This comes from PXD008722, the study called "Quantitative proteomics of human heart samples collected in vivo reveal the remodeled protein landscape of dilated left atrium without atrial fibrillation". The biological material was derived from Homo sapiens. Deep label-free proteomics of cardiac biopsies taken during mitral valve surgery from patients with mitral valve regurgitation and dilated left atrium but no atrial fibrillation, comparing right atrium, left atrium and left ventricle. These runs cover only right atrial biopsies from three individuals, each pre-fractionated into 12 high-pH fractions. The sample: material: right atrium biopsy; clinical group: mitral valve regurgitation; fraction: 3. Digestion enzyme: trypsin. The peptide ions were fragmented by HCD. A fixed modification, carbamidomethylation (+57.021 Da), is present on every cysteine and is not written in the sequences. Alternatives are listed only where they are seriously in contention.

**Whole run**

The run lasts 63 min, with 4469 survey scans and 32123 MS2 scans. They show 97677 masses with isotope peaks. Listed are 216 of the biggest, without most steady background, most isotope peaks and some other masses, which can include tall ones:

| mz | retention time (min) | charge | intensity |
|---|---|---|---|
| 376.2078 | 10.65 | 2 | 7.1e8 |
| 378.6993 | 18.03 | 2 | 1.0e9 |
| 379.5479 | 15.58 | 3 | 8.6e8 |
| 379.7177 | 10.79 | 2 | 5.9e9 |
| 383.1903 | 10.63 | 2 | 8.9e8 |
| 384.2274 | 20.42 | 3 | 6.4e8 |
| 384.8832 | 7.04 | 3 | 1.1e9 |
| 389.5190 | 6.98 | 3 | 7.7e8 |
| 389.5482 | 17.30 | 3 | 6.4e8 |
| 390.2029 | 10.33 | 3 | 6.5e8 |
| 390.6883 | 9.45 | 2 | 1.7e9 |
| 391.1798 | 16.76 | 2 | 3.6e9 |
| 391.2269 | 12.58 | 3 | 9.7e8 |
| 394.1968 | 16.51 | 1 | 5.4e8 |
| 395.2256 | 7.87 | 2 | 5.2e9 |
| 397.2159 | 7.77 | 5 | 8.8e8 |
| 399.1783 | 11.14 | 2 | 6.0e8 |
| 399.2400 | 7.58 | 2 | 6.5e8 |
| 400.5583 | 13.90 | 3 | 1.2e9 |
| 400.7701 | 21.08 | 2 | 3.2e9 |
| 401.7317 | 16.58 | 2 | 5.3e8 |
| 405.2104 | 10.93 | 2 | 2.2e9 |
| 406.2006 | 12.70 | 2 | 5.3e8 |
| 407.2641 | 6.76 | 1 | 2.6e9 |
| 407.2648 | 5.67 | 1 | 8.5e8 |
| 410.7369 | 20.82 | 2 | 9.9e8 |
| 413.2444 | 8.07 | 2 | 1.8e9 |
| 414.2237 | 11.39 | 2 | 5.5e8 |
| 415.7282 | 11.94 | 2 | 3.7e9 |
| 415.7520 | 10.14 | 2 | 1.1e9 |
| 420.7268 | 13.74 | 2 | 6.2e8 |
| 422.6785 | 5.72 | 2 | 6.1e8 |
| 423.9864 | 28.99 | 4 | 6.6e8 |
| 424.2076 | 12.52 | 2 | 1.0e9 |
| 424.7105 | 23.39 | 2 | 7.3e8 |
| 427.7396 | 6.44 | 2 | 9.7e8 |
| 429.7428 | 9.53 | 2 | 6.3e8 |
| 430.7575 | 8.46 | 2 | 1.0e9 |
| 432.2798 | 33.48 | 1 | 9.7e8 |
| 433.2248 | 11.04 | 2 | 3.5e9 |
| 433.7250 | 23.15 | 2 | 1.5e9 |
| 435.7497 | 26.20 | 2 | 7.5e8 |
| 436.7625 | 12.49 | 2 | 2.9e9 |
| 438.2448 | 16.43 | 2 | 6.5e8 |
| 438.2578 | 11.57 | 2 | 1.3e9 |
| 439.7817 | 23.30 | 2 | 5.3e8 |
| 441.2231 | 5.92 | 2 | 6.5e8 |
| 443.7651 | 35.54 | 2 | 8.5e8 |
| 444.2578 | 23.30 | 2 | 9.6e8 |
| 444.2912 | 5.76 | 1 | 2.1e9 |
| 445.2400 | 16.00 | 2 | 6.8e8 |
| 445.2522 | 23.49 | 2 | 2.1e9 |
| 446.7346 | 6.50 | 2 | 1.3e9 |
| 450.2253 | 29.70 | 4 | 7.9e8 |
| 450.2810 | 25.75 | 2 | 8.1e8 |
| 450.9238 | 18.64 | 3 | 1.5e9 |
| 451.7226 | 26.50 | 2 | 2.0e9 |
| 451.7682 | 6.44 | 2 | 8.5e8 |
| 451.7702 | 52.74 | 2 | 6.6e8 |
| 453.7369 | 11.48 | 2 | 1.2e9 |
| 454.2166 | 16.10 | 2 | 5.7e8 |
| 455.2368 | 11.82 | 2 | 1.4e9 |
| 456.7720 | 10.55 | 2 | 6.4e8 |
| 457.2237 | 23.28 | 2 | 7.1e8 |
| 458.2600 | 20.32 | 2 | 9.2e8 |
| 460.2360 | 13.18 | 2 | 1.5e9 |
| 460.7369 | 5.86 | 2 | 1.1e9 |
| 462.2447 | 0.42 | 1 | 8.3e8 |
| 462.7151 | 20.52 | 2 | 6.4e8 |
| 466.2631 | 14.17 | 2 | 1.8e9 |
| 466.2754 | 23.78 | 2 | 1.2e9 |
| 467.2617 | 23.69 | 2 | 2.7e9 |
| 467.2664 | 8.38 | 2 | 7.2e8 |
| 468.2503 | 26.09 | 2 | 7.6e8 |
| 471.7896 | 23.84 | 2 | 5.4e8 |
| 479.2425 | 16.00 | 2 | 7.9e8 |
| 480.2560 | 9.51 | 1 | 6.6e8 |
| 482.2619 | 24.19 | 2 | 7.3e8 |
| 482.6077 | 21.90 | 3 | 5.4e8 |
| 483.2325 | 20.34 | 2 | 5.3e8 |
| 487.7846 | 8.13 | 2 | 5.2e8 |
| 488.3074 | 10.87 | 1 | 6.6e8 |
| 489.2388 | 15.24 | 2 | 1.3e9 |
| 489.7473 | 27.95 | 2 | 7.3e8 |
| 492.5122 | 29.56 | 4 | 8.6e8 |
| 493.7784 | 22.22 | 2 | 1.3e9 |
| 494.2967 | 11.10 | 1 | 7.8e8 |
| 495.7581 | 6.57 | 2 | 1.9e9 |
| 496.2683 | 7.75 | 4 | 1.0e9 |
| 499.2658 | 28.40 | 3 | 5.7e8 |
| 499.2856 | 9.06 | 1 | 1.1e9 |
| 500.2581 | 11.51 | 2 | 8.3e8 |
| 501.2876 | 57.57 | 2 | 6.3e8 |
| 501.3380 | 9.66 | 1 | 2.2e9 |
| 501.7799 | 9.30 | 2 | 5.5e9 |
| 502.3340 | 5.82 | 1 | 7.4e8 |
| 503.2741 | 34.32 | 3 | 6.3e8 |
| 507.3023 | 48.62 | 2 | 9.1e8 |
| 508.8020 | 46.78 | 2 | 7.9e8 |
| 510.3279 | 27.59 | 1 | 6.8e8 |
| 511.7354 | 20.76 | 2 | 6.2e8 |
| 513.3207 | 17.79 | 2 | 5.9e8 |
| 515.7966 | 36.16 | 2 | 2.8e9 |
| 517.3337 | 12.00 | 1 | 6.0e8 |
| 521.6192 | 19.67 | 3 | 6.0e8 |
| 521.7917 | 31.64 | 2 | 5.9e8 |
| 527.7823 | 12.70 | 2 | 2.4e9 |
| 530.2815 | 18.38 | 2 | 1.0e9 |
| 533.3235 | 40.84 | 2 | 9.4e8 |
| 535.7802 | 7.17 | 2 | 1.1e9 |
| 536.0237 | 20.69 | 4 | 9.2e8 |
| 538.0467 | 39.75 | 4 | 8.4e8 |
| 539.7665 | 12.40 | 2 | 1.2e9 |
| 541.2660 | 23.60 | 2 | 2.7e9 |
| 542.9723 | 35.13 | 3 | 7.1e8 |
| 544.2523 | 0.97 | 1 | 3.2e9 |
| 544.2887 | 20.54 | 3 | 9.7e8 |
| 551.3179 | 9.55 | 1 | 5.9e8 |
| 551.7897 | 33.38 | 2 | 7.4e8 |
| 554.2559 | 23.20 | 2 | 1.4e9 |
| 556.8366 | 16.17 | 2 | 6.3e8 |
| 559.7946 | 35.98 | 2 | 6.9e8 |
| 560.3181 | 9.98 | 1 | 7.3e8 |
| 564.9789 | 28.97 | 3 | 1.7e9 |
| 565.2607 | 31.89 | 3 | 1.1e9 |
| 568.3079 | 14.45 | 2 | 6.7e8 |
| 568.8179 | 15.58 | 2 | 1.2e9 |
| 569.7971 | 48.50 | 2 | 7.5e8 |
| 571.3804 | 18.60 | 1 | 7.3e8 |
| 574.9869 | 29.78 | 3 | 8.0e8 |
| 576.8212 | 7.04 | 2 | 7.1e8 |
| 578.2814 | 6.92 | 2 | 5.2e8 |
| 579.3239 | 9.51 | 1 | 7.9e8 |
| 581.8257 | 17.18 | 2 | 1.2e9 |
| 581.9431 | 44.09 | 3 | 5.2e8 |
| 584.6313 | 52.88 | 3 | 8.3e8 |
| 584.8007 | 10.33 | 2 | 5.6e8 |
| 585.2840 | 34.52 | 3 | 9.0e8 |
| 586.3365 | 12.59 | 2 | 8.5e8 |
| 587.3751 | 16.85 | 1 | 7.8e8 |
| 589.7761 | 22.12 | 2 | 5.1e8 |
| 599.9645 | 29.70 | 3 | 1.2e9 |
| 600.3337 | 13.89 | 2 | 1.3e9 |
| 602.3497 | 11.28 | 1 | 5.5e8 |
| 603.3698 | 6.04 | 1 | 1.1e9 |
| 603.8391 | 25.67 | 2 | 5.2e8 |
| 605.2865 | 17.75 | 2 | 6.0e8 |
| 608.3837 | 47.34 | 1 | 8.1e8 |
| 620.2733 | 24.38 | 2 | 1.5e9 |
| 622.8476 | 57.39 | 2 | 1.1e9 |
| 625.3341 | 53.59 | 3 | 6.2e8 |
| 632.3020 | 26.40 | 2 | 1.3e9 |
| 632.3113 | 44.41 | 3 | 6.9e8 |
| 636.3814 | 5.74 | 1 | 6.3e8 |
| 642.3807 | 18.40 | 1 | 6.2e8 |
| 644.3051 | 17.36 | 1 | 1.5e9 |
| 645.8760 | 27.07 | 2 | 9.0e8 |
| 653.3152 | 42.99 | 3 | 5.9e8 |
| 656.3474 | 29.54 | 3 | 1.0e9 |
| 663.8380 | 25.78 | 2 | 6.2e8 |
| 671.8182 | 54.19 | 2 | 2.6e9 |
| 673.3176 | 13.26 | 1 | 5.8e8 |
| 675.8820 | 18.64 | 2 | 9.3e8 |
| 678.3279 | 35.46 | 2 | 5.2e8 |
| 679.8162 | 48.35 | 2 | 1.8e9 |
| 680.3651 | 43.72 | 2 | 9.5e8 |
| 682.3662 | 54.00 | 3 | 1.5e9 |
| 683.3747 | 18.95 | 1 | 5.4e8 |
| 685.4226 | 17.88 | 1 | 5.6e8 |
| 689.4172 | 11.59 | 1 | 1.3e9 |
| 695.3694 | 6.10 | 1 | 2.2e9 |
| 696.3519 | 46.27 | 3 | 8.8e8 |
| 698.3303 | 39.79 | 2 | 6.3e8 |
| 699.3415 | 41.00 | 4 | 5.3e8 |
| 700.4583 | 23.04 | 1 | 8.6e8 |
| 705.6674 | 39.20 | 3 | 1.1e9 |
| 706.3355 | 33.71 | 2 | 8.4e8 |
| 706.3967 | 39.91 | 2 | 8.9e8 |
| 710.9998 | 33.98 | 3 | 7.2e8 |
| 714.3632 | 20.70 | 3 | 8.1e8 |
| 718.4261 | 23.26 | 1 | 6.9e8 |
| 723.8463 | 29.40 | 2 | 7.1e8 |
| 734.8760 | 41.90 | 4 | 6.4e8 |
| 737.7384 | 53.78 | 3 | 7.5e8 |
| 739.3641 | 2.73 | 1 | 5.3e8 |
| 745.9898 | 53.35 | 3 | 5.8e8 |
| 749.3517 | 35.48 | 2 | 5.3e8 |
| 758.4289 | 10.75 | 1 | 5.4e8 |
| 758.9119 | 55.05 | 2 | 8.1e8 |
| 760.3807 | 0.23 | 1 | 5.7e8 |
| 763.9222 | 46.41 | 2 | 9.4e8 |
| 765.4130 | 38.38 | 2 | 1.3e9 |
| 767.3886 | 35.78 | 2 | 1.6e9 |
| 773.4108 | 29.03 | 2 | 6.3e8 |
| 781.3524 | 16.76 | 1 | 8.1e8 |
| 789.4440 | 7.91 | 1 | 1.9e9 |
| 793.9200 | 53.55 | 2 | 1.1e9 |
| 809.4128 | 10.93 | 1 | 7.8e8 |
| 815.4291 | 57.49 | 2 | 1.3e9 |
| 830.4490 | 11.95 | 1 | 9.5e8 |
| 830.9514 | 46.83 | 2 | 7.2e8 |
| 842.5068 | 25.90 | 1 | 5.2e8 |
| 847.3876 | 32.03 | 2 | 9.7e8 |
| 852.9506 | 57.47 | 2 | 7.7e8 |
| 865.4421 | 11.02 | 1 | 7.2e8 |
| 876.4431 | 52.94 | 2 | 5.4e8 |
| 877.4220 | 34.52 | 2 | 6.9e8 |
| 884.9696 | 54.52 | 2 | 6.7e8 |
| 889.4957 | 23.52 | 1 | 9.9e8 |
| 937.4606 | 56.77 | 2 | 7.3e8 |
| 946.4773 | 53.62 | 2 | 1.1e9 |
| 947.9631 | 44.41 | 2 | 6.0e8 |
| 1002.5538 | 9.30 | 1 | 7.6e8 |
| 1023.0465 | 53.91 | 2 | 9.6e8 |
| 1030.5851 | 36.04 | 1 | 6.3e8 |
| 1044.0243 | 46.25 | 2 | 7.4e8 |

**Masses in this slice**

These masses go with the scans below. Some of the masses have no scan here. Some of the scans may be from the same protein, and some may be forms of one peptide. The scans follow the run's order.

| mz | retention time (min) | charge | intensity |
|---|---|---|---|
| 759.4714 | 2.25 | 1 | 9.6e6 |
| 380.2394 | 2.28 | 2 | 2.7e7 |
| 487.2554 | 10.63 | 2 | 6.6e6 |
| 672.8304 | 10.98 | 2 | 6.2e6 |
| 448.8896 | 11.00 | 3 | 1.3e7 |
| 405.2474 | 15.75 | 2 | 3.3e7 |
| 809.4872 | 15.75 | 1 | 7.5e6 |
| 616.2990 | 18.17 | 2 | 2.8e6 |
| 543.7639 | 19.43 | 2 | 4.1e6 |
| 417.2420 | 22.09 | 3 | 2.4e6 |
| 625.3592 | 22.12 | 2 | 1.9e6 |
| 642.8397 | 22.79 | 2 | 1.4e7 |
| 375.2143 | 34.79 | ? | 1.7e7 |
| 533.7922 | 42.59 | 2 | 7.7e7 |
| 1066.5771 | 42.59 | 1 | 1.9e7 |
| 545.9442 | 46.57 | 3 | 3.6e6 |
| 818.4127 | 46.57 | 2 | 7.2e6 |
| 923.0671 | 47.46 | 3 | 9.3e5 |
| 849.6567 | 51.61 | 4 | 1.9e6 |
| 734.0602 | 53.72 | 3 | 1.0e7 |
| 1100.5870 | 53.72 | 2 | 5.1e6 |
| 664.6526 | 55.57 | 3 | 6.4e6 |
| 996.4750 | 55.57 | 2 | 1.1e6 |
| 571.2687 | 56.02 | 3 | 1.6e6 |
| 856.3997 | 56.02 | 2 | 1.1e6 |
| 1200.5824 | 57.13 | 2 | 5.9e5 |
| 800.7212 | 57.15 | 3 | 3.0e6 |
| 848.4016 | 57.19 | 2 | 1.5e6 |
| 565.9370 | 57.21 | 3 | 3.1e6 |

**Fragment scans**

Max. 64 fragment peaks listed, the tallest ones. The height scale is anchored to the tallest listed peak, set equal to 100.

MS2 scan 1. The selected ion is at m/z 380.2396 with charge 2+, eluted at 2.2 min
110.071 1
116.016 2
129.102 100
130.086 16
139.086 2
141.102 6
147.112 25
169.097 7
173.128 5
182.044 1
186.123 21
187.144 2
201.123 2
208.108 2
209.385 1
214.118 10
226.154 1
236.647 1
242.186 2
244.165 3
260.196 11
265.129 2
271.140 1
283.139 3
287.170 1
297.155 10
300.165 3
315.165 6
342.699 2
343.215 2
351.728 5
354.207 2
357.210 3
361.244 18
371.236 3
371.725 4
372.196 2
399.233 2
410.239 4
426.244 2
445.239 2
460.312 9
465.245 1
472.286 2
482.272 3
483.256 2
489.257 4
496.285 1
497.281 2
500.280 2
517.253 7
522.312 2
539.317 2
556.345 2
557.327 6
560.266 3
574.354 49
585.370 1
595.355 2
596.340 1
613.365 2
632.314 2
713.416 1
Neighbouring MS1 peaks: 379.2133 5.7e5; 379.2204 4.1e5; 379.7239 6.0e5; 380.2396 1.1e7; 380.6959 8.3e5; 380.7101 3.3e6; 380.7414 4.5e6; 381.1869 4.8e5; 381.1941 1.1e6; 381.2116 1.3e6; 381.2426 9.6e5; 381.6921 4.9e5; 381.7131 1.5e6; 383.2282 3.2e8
Peak identities: {"147.112": "y1", "260.196": "y2", "361.244": "y3", "460.312": "y4", "574.354": "y5", "351.728": "y6(2+)", "186.123": "b2", "300.165": "b3", "399.233": "b4", "500.280": "b5", "613.365": "b6", "129.102": "y1-H2O", "130.086": "y1-NH3", "242.186": "y2-H2O", "556.345": "y5-H2O", "557.327": "y5-NH3", "343.215": "y6-NH3(2+)", "169.097": "b2-NH3", "283.139": "b3-NH3", "482.272": "b5-H2O", "483.256": "b5-NH3", "595.355": "b6-H2O", "596.340": "b6-NH3", "472.286": "a5", "585.370": "a6", "371.236": "precursor-H2O(2+)", "371.725": "precursor-NH3(2+)", "173.128": "int VT-CO", "201.123": "int VT", "214.118": "int NV", "297.155": "int NVT-H2O", "315.165": "int NVT"}
Sequence: GKNVTLK
Match probability: 0.99
Source protein: Nucleosome assembly protein 1-like 1 (NAP1L1, P55209) (or a close relative)

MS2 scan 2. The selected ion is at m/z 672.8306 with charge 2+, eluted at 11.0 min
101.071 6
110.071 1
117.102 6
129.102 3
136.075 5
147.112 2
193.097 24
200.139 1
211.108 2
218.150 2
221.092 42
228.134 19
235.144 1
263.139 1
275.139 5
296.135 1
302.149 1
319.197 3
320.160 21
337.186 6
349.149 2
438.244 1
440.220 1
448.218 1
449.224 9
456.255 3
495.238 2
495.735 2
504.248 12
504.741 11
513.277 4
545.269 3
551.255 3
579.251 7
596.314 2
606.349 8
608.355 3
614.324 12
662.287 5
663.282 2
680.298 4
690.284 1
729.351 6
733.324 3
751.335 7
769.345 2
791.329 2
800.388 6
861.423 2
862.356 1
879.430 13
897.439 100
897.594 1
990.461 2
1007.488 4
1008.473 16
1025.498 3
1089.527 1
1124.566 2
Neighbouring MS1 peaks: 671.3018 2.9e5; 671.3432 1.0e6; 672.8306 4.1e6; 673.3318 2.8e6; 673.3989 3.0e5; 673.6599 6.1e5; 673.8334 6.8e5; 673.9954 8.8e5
Peak identities: {"147.112": "y1", "218.150": "y2", "319.197": "y3", "456.255": "y4", "513.277": "y5", "614.324": "y6", "729.351": "y7", "800.388": "y8", "897.439": "y9", "449.224": "y9(2+)", "1025.498": "y10", "1124.566": "y11", "221.092": "b2", "320.160": "b3", "448.218": "b4", "545.269": "b5", "129.102": "y1-H2O", "200.139": "y2-H2O", "438.244": "y4-H2O", "596.314": "y6-H2O", "879.430": "y9-H2O", "440.220": "y9-H2O(2+)", "1007.488": "y10-H2O", "504.248": "y10-H2O(2+)", "504.741": "y10-NH3(2+)", "302.149": "b3-H2O", "193.097": "a2", "228.134": "int VQ", "235.144": "int YV-CO", "263.139": "int YV", "296.135": "int TGH", "579.251": "int PADTGH", "101.071": "Q immonium", "110.071": "H immonium", "136.075": "Y immonium"}
Sequence: GYVQPADTGHTAK
Match probability: 0.99
Source protein: Supervillin (SVIL, O95425)

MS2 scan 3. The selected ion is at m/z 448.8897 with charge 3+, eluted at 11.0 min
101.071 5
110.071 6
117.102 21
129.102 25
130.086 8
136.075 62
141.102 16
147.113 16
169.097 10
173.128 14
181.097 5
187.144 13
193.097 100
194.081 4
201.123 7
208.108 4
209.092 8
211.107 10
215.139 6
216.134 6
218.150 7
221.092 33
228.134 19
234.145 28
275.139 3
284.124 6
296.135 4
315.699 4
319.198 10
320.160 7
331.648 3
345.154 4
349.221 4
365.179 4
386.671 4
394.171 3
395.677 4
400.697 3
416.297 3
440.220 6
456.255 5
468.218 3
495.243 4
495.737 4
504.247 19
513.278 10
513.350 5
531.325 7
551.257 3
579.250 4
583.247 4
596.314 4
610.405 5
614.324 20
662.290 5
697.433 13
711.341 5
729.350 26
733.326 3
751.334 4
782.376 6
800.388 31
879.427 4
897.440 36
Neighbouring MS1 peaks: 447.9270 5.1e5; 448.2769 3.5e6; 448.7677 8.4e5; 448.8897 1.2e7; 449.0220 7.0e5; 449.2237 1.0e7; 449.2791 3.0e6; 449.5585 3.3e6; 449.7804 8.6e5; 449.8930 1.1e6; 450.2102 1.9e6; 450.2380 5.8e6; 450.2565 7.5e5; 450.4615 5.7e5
The same neutral mass as scan 2, at another charge and at about the same time. Recurring here: scan 2's y2, y3, y4, y5, y6, y7, y8 and y9.
Peak identities: {"147.113": "y1", "218.150": "y2", "319.198": "y3", "456.255": "y4", "513.278": "y5", "614.324": "y6", "729.350": "y7", "365.179": "y7(2+)", "800.388": "y8", "400.697": "y8(2+)", "897.440": "y9", "221.092": "b2", "320.160": "b3", "129.102": "y1-H2O", "130.086": "y1-NH3", "201.123": "y2-NH3", "596.314": "y6-H2O", "711.341": "y7-H2O", "782.376": "y8-H2O", "879.427": "y9-H2O", "440.220": "y9-H2O(2+)", "504.247": "y10-H2O(2+)", "193.097": "a2", "141.102": "int PA-CO", "169.097": "int PA", "228.134": "int VQ", "284.124": "int PAD", "296.135": "int TGH", "579.250": "int PADTGH", "101.071": "Q immonium", "110.071": "H immonium", "136.075": "Y immonium"}
Sequence: GYVQPADTGHTAK
Match probability: 0.99
Source protein: Supervillin (SVIL, O95425)
Likely co-fragmented peptide: TVSPPIRK/2 at m/z 449.28, with y3 416.297, y4 513.350, y5 610.405, y6 697.433

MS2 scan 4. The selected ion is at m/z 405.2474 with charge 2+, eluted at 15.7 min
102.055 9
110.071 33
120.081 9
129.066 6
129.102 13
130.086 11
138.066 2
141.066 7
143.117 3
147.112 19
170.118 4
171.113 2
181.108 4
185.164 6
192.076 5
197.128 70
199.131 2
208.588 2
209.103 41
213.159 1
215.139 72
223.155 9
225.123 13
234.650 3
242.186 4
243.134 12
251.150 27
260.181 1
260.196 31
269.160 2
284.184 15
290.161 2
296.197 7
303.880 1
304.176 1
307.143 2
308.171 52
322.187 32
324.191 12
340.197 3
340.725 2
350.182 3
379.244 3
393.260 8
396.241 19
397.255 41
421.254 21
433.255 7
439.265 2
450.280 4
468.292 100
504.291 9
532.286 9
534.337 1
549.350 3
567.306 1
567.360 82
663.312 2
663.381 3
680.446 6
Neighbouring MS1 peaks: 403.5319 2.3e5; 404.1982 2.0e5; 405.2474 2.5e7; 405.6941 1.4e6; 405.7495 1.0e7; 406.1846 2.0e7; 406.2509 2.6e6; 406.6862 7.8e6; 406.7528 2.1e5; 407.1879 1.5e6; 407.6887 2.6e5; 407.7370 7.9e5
Peak identities: {"147.112": "y1", "260.196": "y2", "397.255": "y3", "468.292": "y4", "234.650": "y4(2+)", "567.360": "y5", "284.184": "y5(2+)", "680.446": "y6", "340.725": "y6(2+)", "243.134": "b2", "663.381": "b6", "129.102": "y1-H2O", "130.086": "y1-NH3", "242.186": "y2-H2O", "379.244": "y3-H2O", "450.280": "y4-H2O", "225.123": "b2-H2O", "324.191": "b3-H2O", "532.286": "b5-H2O", "102.055": "a1", "215.139": "a2", "396.241": "precursor-H2O(2+)", "143.117": "int VA-CO", "171.113": "int VA", "181.108": "int AH-CO", "185.164": "int LV-CO", "209.103": "int AH", "213.159": "int LV", "223.155": "int HL-CO", "251.150": "int HL", "308.171": "int VAH", "322.187": "int AHL", "421.254": "int LVAH", "110.071": "H immonium"}
Sequence: ELVAHLK
Match probability: 0.99
Source protein: Endoglin (ENG, P17813)

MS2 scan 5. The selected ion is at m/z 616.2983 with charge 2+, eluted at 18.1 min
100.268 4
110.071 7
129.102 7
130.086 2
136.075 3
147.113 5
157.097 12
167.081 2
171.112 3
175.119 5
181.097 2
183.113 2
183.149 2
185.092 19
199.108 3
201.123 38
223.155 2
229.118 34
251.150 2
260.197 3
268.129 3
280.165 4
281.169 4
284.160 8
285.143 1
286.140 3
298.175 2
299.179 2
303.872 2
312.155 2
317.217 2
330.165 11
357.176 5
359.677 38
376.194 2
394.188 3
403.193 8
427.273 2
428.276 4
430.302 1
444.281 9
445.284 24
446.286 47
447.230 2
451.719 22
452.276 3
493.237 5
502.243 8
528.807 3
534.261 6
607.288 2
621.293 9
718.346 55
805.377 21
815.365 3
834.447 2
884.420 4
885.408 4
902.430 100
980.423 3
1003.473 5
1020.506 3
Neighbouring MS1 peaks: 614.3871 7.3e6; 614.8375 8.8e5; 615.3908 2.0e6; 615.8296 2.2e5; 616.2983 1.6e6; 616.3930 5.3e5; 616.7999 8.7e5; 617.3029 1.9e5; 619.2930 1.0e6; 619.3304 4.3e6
Peak identities: {"175.119": "y1", "376.194": "y3", "447.230": "y4", "534.261": "y5", "621.293": "y6", "718.346": "y7", "359.677": "y7(2+)", "805.377": "y8", "403.193": "y8(2+)", "902.430": "y9", "451.719": "y9(2+)", "1003.473": "y10", "502.243": "y10(2+)", "229.118": "b2", "330.165": "b3", "394.188": "y8-H2O(2+)", "884.420": "y9-H2O", "885.408": "y9-NH3", "493.237": "y10-H2O(2+)", "312.155": "b3-H2O", "201.123": "a2", "607.288": "precursor-H2O(2+)", "157.097": "int PS-CO", "167.081": "int PS-H2O", "171.112": "int TP-CO", "181.097": "int TP-H2O", "185.092": "int PS", "199.108": "int TP", "268.129": "int TPS-H2O", "286.140": "int TPS"}
Sequence: DLTPSPSSASNR
Match probability: 0.99
Source protein: Cardiac-enriched FHL2-interacting protein (CEFIP, Q711Q0)

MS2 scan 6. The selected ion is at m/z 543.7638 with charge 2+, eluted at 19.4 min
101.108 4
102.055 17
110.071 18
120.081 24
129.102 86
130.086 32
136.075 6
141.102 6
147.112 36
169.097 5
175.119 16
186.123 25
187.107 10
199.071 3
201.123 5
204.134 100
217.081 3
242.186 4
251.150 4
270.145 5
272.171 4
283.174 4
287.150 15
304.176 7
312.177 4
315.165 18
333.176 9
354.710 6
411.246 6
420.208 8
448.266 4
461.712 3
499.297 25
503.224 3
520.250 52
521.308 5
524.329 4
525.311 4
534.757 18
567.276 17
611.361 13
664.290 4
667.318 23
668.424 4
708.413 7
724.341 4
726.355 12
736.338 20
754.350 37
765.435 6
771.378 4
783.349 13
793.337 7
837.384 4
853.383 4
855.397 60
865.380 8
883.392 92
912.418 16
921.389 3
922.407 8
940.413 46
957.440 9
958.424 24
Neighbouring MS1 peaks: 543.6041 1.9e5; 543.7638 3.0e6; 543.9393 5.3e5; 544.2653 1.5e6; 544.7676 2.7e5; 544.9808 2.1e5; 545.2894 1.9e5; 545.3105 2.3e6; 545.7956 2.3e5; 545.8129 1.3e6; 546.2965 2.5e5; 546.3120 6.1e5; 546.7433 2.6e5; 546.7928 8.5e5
Peak identities: {"147.112": "y1", "204.134": "y2", "333.176": "y3", "420.208": "y4", "567.276": "y5", "783.349": "y7", "304.176": "b2", "520.250": "b4", "667.318": "b5", "754.350": "b6", "883.392": "b7", "940.413": "b8", "129.102": "y1-H2O", "130.086": "y1-NH3", "186.123": "y2-H2O", "187.107": "y2-NH3", "315.165": "y3-H2O", "664.290": "y6-H2O", "287.150": "b2-NH3", "503.224": "b4-NH3", "736.338": "b6-H2O", "865.380": "b7-H2O", "922.407": "b8-H2O", "726.355": "a6", "855.397": "a7", "912.418": "a8", "534.757": "precursor-H2O(2+)", "199.071": "int TD-H2O", "217.081": "int TD", "101.108": "K immonium", "102.055": "E immonium", "120.081": "F immonium"}
Sequence: FRTDFSEGK
Match probability: 0.99
Source protein: DnaJ homolog subfamily C member 13 (DNAJC13, O75165)

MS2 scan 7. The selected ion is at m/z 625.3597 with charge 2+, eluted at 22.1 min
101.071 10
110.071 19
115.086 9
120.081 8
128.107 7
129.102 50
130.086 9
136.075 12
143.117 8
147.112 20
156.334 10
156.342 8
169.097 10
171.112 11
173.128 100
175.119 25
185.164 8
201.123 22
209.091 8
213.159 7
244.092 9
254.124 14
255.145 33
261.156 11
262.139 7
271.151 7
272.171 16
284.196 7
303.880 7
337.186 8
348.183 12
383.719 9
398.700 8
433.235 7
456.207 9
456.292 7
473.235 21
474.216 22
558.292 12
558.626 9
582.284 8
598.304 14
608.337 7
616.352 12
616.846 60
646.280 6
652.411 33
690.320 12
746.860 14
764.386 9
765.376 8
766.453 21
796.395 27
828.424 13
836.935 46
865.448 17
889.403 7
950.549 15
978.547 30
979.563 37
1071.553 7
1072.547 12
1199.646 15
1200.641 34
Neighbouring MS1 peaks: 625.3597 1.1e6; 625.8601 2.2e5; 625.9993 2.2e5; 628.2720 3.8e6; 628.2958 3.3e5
Peak identities: {"175.119": "y1", "272.171": "y2", "456.292": "y4", "652.411": "y6", "766.453": "y7", "979.563": "y9", "271.151": "b2", "598.304": "b5", "348.183": "b6(2+)", "433.235": "b8(2+)", "978.547": "b9", "255.145": "y2-NH3", "254.124": "b2-NH3", "950.549": "a9", "616.352": "precursor-H2O(2+)", "616.846": "precursor-NH3(2+)", "284.196": "int VAL"}
Sequence: NRNVNPVALPR
Match probability: 0.99
Source protein: Cathepsin G (CTSG, P08311)

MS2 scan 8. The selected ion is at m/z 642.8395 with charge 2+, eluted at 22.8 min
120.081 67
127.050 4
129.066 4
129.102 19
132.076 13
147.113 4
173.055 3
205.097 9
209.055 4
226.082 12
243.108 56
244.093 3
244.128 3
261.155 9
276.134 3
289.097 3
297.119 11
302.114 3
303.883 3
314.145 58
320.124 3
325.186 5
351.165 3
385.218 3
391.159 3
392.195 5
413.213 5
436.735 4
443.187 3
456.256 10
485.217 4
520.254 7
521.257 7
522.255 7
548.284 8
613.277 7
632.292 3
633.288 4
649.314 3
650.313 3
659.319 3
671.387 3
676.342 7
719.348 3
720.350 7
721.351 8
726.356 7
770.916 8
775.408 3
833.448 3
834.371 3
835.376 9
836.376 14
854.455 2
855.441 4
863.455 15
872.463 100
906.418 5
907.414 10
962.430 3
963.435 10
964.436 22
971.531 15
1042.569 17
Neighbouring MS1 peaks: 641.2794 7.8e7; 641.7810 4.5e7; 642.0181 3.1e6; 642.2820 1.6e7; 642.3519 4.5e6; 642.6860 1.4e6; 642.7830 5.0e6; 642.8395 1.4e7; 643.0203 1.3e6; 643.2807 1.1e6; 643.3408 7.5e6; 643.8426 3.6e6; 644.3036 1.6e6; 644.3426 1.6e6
Peak identities: {"147.113": "y1", "548.284": "y4", "676.342": "y5", "775.408": "y6", "872.463": "y7", "436.735": "y7(2+)", "971.531": "y8", "1042.569": "y9", "243.108": "b2", "314.145": "b3", "413.213": "b4", "129.102": "y1-H2O", "659.319": "y5-NH3", "855.441": "y7-NH3", "226.082": "b2-NH3", "297.119": "b3-NH3", "385.218": "a4", "289.097": "int QC", "325.186": "int PVQ", "485.217": "int PVQC", "613.277": "int PVQCQ", "726.356": "int PVQCQL"}
Sequence: NQAVPVQCQLK
Match probability: 0.99
Source protein: Protein ATP1B4 (ATP1B4, Q9UN42)

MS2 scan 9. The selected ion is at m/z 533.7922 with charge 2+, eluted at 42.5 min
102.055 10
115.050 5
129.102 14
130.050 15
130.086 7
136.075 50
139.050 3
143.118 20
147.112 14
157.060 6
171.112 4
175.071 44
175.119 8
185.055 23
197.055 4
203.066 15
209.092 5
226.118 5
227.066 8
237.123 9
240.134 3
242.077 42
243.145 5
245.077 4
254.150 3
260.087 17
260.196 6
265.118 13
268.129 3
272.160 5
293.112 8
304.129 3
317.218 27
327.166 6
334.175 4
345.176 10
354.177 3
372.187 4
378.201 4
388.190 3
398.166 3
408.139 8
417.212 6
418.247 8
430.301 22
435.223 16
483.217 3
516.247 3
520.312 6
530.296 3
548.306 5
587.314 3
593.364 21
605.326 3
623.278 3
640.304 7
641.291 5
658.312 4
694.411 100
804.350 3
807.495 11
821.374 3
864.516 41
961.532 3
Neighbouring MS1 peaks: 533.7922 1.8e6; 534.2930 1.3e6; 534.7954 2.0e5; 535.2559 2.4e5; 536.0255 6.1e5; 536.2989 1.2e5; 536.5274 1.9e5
Peak identities: {"147.112": "y1", "260.196": "y2", "317.218": "y3", "430.301": "y4", "593.364": "y5", "694.411": "y6", "807.495": "y7", "864.516": "y8", "203.066": "b2", "260.087": "b3", "129.102": "y1-H2O", "130.086": "y1-NH3", "185.055": "b2-H2O", "242.077": "b3-H2O", "175.071": "a2", "143.118": "int GI-CO", "171.112": "int GI", "237.123": "int TY-CO", "254.150": "int GIT-H2O", "265.118": "int TY", "272.160": "int GIT", "334.175": "int YLG", "378.201": "int ITY", "435.223": "int GITY", "136.075": "Y immonium"}
Sequence: DSGITYLGIK
Match probability: 0.99
Source protein: Dual specificity protein phosphatase 3 (DUSP3, P51452)

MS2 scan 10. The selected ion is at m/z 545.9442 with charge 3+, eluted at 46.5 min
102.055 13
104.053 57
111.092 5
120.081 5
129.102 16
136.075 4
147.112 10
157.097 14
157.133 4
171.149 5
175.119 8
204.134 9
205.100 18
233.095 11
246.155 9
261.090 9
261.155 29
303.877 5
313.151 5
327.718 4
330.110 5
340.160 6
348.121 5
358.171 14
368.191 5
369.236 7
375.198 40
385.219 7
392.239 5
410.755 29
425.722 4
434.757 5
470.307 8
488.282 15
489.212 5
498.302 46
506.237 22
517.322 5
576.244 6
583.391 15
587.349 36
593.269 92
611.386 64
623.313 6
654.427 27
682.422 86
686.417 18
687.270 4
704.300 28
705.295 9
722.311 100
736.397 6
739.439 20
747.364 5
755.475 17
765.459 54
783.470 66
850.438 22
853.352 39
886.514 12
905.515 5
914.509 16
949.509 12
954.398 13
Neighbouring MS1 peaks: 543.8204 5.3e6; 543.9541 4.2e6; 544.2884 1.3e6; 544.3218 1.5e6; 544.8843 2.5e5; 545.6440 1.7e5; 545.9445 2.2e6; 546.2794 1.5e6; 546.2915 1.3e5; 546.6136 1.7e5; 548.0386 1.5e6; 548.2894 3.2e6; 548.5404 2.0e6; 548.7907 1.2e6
Peak identities: {"147.112": "y1", "204.134": "y2", "261.155": "y3", "375.198": "y4", "506.237": "y5", "593.269": "y6", "722.311": "y7", "853.352": "y8", "954.398": "y9", "385.219": "b3", "498.302": "b4", "611.386": "b5", "682.422": "b6", "783.470": "b7", "392.239": "b7(2+)", "914.509": "b8", "129.102": "y1-H2O", "358.171": "y4-NH3", "489.212": "y5-NH3", "576.244": "y6-NH3", "704.300": "y7-H2O", "368.191": "b3-NH3", "765.459": "b7-H2O", "470.307": "a4", "583.391": "a5", "654.427": "a6", "755.475": "a7", "886.514": "a8", "205.100": "int TM-CO", "233.095": "int TM", "261.090": "int ME", "330.110": "int MES-H2O", "348.121": "int MES", "102.055": "E immonium", "104.053": "M immonium"}
Sequence: DRLLLATMESMNGGK
Match probability: 0.99
Source protein: Aldehyde dehydrogenase 1A1 (ALDH1A1, P00352)
Likely co-fragmented peptide: LLHDSGLNVVVLEAR/3 at m/z 545.64, with y1 175.119, y2 246.155, y4 488.282, y5 587.349, b6 623.313, y6 686.417, b7 736.397, b8 850.438, b9 949.509

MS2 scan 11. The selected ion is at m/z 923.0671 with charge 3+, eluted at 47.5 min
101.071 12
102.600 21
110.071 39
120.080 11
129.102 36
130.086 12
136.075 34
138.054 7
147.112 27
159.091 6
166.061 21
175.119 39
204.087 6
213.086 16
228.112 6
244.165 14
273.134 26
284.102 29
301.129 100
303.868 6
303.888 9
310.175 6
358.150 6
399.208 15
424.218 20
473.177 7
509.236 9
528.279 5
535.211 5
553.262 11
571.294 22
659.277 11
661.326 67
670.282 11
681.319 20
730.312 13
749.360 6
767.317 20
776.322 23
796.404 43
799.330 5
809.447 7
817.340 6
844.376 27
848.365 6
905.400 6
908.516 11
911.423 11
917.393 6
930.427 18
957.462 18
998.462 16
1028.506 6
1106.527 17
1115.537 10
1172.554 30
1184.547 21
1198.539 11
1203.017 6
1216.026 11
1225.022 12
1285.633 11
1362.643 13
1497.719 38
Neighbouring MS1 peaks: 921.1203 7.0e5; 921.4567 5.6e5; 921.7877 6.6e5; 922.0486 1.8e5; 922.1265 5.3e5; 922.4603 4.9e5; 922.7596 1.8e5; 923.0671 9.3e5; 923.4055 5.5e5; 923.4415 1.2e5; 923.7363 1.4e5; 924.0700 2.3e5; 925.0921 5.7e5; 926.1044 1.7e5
Peak identities: none
Sequence: unidentified

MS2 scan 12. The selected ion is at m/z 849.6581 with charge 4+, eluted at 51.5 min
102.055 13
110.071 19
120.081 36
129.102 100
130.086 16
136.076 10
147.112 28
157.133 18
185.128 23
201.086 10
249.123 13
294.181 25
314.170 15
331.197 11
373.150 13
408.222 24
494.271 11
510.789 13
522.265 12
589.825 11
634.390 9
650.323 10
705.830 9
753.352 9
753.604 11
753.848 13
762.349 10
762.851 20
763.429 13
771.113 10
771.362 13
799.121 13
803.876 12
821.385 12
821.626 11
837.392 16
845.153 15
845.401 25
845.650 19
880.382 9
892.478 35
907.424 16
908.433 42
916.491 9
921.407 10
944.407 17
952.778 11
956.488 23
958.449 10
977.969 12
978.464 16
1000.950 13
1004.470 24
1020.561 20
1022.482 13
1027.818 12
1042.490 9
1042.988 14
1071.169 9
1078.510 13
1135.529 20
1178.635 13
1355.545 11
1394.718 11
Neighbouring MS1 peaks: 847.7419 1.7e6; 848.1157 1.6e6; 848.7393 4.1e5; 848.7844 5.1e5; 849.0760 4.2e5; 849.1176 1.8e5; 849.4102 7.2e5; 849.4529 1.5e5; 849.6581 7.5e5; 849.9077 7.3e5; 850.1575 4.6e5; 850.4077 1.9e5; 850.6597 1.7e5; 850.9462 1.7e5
Peak identities: {"147.112": "y1", "294.181": "y2", "408.222": "y3", "634.390": "y5", "763.429": "y6", "892.478": "y7", "1020.561": "y8", "510.789": "y8(2+)", "1178.635": "y10", "589.825": "y10(2+)", "1394.718": "y12", "956.488": "y16(2+)", "958.449": "y23(3+)", "1027.818": "y25(3+)", "771.113": "y25(4+)", "185.128": "b2", "314.170": "b3", "522.265": "b5", "650.323": "b6", "907.424": "b8", "1355.545": "b11", "880.382": "b14(2+)", "944.407": "b15(2+)", "1000.950": "b16(2+)", "129.102": "y1-H2O", "130.086": "y1-NH3", "157.133": "a2", "494.271": "a5", "845.153": "precursor-NH3(4+)", "201.086": "int AE", "102.055": "E immonium", "110.071": "H immonium", "120.081": "F immonium", "771.362": "y25(4+)+i", "845.401": "precursor-NH3(4+)+i", "845.650": "precursor-NH3(4+)+2i", "908.433": "b8+i"}
Sequence: LAEAHQQECCQKFEQLSESAKEELINFK at M+1
Match probability: 0.99
Source protein: Sorting nexin-5 (SNX5, Q9Y5X3)

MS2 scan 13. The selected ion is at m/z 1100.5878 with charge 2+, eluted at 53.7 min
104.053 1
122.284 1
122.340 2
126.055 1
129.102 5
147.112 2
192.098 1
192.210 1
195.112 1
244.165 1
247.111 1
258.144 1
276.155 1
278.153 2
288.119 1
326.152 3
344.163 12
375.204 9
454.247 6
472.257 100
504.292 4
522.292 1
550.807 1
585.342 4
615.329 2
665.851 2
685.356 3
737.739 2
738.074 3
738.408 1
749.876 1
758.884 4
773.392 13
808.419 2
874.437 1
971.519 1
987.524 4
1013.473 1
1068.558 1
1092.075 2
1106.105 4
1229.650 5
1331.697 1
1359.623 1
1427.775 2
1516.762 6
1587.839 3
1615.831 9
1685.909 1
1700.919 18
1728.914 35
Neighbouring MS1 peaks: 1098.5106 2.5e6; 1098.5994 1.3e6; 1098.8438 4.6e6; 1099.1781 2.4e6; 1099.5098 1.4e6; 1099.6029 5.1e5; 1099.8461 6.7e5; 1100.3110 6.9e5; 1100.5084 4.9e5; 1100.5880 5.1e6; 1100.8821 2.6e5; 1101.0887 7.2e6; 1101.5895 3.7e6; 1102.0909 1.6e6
Peak identities: {"147.112": "y1", "278.153": "y2", "375.204": "y3", "472.257": "y4", "585.342": "y5", "971.519": "y9", "1427.775": "y13", "504.292": "b4", "773.392": "b7", "874.437": "b8", "987.524": "b9", "550.807": "b10(2+)", "1229.650": "b11", "615.329": "b11(2+)", "665.851": "b12(2+)", "1516.762": "b14", "758.884": "b14(2+)", "1615.831": "b15", "808.419": "b15(2+)", "1728.914": "b16", "129.102": "y1-H2O", "454.247": "y4-H2O", "685.356": "b13-H2O(2+)", "749.876": "b14-H2O(2+)", "1587.839": "a15", "1700.919": "a16", "1092.075": "precursor-NH3(2+)", "195.112": "int PP", "288.119": "int ETG", "326.152": "int PPM", "104.053": "M immonium"}
Sequence: SRIFPGDTILETGEVIPPMK
Match probability: 0.99
Source protein: NADH dehydrogenase [ubiquinone] 1 beta subcomplex subunit 6 (NDUFB6, O95139)

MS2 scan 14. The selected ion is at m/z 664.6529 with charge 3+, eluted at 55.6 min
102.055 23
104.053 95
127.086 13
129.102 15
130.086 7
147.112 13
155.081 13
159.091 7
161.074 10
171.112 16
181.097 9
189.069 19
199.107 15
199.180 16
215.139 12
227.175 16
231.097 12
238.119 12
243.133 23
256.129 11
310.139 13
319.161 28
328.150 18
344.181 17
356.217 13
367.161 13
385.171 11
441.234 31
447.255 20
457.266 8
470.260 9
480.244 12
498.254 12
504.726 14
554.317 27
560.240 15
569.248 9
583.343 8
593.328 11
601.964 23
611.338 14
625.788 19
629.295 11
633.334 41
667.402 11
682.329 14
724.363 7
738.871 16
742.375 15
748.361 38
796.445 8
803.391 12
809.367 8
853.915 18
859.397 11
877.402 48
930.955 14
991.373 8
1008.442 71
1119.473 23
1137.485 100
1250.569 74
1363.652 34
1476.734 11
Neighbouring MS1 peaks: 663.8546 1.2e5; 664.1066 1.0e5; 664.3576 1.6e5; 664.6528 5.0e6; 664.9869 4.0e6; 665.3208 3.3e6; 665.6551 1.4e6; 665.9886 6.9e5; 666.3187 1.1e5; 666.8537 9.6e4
Peak identities: {"147.112": "y1", "319.161": "y3", "447.255": "y4", "633.334": "y5", "748.361": "y6", "877.402": "y7", "1008.442": "y8", "504.726": "y8(2+)", "1137.485": "y9", "569.248": "y9(2+)", "1250.569": "y10", "625.788": "y10(2+)", "1363.652": "y11", "682.329": "y11(2+)", "1476.734": "y12", "738.871": "y12(2+)", "803.391": "y13(2+)", "853.915": "y14(2+)", "601.964": "y15(3+)", "930.955": "y16(2+)", "189.069": "b2", "629.295": "b6", "742.375": "b7", "129.102": "y1-H2O", "130.086": "y1-NH3", "859.397": "y7-H2O", "1119.473": "y9-H2O", "560.240": "y9-H2O(2+)", "724.363": "b7-H2O", "161.074": "a2", "127.086": "int GP-CO", "155.081": "int GP", "171.112": "int PT-CO", "181.097": "int PT-H2O", "199.107": "int PT", "199.180": "int LL-CO", "215.139": "int EL-CO", "227.175": "int LL", "231.097": "int TE", "238.119": "int GPT-H2O", "243.133": "int EL", "256.129": "int GPT", "310.139": "int PTE-H2O", "328.150": "int PTE", "344.181": "int TEL", "356.217": "int ELL", "385.171": "int GPTE", "441.234": "int PTEL", "457.266": "int TELL", "554.317": "int PTELL", "667.402": "int PTELLI", "102.055": "E immonium", "104.053": "M immonium", "159.091": "W immonium"}
Sequence: MGPTELLIEMEDWKGDK
Match probability: 0.99
Source protein: Fibrinogen beta chain (FGB, P02675)

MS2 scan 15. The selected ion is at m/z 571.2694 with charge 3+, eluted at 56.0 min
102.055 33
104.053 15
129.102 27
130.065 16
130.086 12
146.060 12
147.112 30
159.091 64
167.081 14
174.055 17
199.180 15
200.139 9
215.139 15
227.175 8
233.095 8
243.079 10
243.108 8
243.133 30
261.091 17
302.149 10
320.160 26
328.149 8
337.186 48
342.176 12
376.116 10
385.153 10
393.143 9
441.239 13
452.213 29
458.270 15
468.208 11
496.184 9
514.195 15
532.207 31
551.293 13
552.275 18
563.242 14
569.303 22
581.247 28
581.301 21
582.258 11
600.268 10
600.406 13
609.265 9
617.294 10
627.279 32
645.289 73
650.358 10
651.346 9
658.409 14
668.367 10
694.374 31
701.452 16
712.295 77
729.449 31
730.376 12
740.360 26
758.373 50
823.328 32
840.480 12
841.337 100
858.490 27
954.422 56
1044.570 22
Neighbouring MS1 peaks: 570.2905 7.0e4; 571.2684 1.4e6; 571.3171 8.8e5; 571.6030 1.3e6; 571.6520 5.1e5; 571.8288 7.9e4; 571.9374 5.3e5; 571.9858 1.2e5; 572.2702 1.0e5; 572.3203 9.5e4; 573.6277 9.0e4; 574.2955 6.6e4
Peak identities: {"147.112": "y1", "337.186": "y2", "452.213": "y3", "712.295": "y5", "841.337": "y6", "954.422": "y7", "532.207": "b5", "645.289": "b6", "758.373": "b7", "129.102": "y1-H2O", "130.086": "y1-NH3", "320.160": "y2-NH3", "563.242": "y4-H2O", "823.328": "y6-H2O", "385.153": "b4-H2O", "468.208": "b5-CH4SO", "514.195": "b5-H2O", "627.279": "b6-H2O", "694.374": "b7-CH4SO", "740.360": "b7-H2O", "617.294": "a6", "730.376": "a7", "199.180": "int LL-CO", "215.139": "int EL-CO", "227.175": "int LL", "233.095": "int EM-CO", "243.079": "int EM-H2O", "243.133": "int EL", "261.091": "int EM", "328.149": "int PTE", "376.116": "int MED", "102.055": "E immonium", "104.053": "M immonium", "159.091": "W immonium"}
Sequence: M[Oxidation]GPTELLIEMEDW[Trp->Kynurenin]K
Match probability: 0.85
Close rivals: another sequence or form (prob. 0.15)
Source protein: Fibrinogen beta chain (FGB, P02675)

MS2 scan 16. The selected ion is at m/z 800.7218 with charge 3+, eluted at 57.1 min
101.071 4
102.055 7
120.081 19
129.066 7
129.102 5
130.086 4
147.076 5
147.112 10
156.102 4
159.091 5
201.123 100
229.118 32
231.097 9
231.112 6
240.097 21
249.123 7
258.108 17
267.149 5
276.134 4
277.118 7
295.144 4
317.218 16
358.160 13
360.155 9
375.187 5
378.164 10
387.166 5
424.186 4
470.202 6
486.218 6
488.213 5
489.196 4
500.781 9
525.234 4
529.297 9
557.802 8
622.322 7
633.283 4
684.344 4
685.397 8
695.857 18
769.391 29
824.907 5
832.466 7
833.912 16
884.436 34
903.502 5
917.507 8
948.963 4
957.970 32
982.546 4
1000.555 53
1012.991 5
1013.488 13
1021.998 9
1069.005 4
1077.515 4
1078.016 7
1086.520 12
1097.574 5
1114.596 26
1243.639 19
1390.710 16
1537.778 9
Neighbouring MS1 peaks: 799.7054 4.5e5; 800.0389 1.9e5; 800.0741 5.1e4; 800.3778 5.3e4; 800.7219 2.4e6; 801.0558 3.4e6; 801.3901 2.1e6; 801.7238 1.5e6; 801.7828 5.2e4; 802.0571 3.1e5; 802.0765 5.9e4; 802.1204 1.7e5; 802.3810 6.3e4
Peak identities: {"147.112": "y1", "317.218": "y3", "529.297": "y5", "685.397": "y6", "832.466": "y7", "903.502": "y8", "1000.555": "y9", "500.781": "y9(2+)", "1114.596": "y10", "557.802": "y10(2+)", "1243.639": "y11", "622.322": "y11(2+)", "1390.710": "y12", "695.857": "y12(2+)", "1537.778": "y13", "769.391": "y13(2+)", "833.912": "y14(2+)", "884.436": "y15(2+)", "957.970": "y16(2+)", "1021.998": "y17(2+)", "1086.520": "y18(2+)", "229.118": "b2", "358.160": "b3", "486.218": "b4", "633.283": "b5", "129.102": "y1-H2O", "130.086": "y1-NH3", "982.546": "y9-H2O", "1097.574": "y10-NH3", "824.907": "y14-H2O(2+)", "948.963": "y16-H2O(2+)", "1012.991": "y17-H2O(2+)", "1013.488": "y17-NH3(2+)", "1077.515": "y18-H2O(2+)", "1078.016": "y18-NH3(2+)", "201.123": "a2", "231.097": "int TE", "231.112": "int FT-H2O", "240.097": "int EQ-H2O", "249.123": "int FT", "258.108": "int EQ", "267.149": "int FF-CO", "276.134": "int QF", "277.118": "int EF", "295.144": "int FF", "360.155": "int FTE-H2O", "378.164": "int FTE", "424.186": "int EFF", "488.213": "int FENP", "525.234": "int FTEF", "684.344": "int PAFRPD", "101.071": "Q immonium", "102.055": "E immonium", "120.081": "F immonium"}
Sequence: DIEQFTEFFENPAFRPDGLK
Match probability: 0.99
Source protein: Elongator complex protein 3 (ELP3, Q9H9T3)

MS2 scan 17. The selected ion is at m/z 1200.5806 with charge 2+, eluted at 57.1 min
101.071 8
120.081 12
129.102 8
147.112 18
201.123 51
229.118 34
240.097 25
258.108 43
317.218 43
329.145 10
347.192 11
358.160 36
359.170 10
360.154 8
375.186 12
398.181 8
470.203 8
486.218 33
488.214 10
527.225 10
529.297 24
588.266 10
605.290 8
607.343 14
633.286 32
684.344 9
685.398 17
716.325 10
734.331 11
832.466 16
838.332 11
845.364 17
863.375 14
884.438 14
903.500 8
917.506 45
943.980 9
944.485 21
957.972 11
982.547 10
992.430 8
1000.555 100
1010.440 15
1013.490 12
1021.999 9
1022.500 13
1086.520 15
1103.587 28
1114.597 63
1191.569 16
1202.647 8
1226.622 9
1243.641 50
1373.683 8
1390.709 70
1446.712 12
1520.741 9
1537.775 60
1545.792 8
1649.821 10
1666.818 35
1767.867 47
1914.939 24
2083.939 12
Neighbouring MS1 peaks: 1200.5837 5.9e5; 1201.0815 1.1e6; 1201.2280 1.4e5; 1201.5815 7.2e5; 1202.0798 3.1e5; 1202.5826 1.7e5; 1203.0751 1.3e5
Same neutral mass as scan 16, at another charge and at about the same time. Recurring here: scan 16's y10, y11, y12, y13, y15(2+), y16(2+), y17(2+) and y18(2+).
Peak identities: {"147.112": "y1", "317.218": "y3", "529.297": "y5", "685.398": "y6", "832.466": "y7", "903.500": "y8", "1000.555": "y9", "1114.597": "y10", "1243.641": "y11", "1390.709": "y12", "1537.775": "y13", "1666.818": "y14", "1767.867": "y15", "884.438": "y15(2+)", "1914.939": "y16", "957.972": "y16(2+)", "1021.999": "y17(2+)", "1086.520": "y18(2+)", "229.118": "b2", "358.160": "b3", "486.218": "b4", "633.286": "b5", "734.331": "b6", "863.375": "b7", "1010.440": "b8", "2083.939": "b17", "129.102": "y1-H2O", "982.547": "y9-H2O", "1226.622": "y11-NH3", "1373.683": "y12-NH3", "1520.741": "y13-NH3", "1013.490": "y17-NH3(2+)", "716.325": "b6-H2O", "845.364": "b7-H2O", "992.430": "b8-H2O", "201.123": "a2", "605.290": "a5", "1191.569": "precursor-H2O(2+)", "240.097": "int EQ-H2O", "258.108": "int EQ", "488.214": "int FENP", "684.344": "int PAFRPD", "101.071": "Q immonium", "120.081": "F immonium", "1022.500": "y17(2+)+i"}
Sequence: DIEQFTEFFENPAFRPDGLK
Match probability: 0.99
Source protein: Elongator complex protein 3 (ELP3, Q9H9T3)

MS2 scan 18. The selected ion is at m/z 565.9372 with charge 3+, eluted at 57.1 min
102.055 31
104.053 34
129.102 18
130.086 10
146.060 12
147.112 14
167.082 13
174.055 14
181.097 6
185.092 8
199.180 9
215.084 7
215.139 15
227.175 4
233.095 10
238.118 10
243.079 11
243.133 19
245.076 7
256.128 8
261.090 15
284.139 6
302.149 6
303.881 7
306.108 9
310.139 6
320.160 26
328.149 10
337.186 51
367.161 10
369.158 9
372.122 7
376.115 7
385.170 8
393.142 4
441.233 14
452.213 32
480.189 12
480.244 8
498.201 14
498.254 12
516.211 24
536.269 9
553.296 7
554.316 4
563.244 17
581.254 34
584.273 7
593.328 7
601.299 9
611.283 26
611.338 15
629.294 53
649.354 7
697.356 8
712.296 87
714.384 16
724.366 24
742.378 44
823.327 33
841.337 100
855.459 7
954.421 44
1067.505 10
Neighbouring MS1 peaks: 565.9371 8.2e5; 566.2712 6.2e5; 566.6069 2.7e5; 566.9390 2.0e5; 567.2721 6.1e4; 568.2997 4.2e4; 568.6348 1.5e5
Relative to scan 15, this peptide measures about 16.00 Da lighter. The peaks in common include that scan's y1, y2, y3, y5, y6 and y7. Shifted by that mass: scan 15's b5 to 516.211, b6 to 629.294, b7 to 742.378.
Peak identities: {"147.112": "y1", "337.186": "y2", "452.213": "y3", "581.254": "y4", "712.296": "y5", "841.337": "y6", "954.421": "y7", "1067.505": "y8", "516.211": "b5", "629.294": "b6", "742.378": "b7", "855.459": "b8", "129.102": "y1-H2O", "130.086": "y1-NH3", "320.160": "y2-NH3", "563.244": "y4-H2O", "823.327": "y6-H2O", "369.158": "b4-H2O", "498.201": "b5-H2O", "611.283": "b6-H2O", "724.366": "b7-H2O", "601.299": "a6", "714.384": "a7", "199.180": "int LL-CO", "215.139": "int EL-CO", "227.175": "int LL", "233.095": "int EM-CO", "238.118": "int GPT-H2O", "243.079": "int EM-H2O", "243.133": "int EL", "245.076": "int ED", "256.128": "int GPT", "261.090": "int EM", "306.108": "int DW[Trp->Kynurenin]", "310.139": "int PTE-H2O", "328.149": "int PTE", "376.115": "int MED", "385.170": "int GPTE", "441.233": "int PTEL", "554.316": "int PTELL", "102.055": "E immonium", "104.053": "M immonium"}
Sequence: MGPTELLIEMEDW[Trp->Kynurenin]K
Match probability: 0.90
Source protein: Fibrinogen beta chain (FGB, P02675)

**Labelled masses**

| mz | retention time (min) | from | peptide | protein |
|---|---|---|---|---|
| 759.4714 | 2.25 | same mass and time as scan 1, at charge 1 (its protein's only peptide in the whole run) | GKNVTLK | NAP1L1 (or a close relative) (rests on one peptide) |
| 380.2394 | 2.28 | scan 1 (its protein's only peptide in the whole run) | GKNVTLK | NAP1L1 (or a close relative) (rests on one peptide) |
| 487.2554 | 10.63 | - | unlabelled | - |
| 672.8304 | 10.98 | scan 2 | GYVQPADTGHTAK | SVIL |
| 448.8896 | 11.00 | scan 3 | GYVQPADTGHTAK | SVIL |
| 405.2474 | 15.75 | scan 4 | ELVAHLK | ENG |
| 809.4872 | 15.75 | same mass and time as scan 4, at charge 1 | ELVAHLK | ENG |
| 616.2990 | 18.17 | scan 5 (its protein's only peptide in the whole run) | DLTPSPSSASNR | CEFIP (rests on one peptide) |
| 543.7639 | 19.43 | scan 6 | FRTDFSEGK | DNAJC13 |
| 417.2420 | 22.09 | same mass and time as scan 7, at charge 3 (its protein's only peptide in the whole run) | NRNVNPVALPR | CTSG (rests on one peptide) |
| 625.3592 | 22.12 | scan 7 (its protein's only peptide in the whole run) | NRNVNPVALPR | CTSG (rests on one peptide) |
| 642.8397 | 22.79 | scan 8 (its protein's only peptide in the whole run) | NQAVPVQCQLK | ATP1B4 (rests on one peptide) |
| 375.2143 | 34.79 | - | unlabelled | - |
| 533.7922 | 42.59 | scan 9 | DSGITYLGIK | DUSP3 |
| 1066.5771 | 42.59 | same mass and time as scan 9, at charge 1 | DSGITYLGIK | DUSP3 |
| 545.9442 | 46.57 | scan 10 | DRLLLATMESMNGGK | ALDH1A1 |
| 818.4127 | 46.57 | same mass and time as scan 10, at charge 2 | DRLLLATMESMNGGK | ALDH1A1 |
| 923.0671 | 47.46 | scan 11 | unlabelled | - |
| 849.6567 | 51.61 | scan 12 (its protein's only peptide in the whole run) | LAEAHQQECCQKFEQLSESAKEELINFK at M+1 | SNX5 (rests on one peptide) |
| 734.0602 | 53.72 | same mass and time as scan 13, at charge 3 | SRIFPGDTILETGEVIPPMK | NDUFB6 |
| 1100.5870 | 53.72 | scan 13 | SRIFPGDTILETGEVIPPMK | NDUFB6 |
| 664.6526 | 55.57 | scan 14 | MGPTELLIEMEDWKGDK | FGB |
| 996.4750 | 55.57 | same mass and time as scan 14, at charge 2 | MGPTELLIEMEDWKGDK | FGB |
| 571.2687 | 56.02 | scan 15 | M[Oxidation]GPTELLIEMEDW[Trp->Kynurenin]K | FGB |
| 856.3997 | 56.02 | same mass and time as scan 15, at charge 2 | M[Oxidation]GPTELLIEMEDW[Trp->Kynurenin]K | FGB |
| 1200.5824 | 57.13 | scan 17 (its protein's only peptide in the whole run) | DIEQFTEFFENPAFRPDGLK | ELP3 (rests on one peptide) |
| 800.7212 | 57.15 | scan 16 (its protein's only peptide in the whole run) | DIEQFTEFFENPAFRPDGLK | ELP3 (rests on one peptide) |
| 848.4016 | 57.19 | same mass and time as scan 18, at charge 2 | MGPTELLIEMEDW[Trp->Kynurenin]K | FGB |
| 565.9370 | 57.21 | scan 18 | MGPTELLIEMEDW[Trp->Kynurenin]K | FGB |

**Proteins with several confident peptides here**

- Scans 14, 15 and 18: 2 peptides of Fibrinogen beta chain (FGB, P02675). These scans cover residues 335-351 of its 491 residues.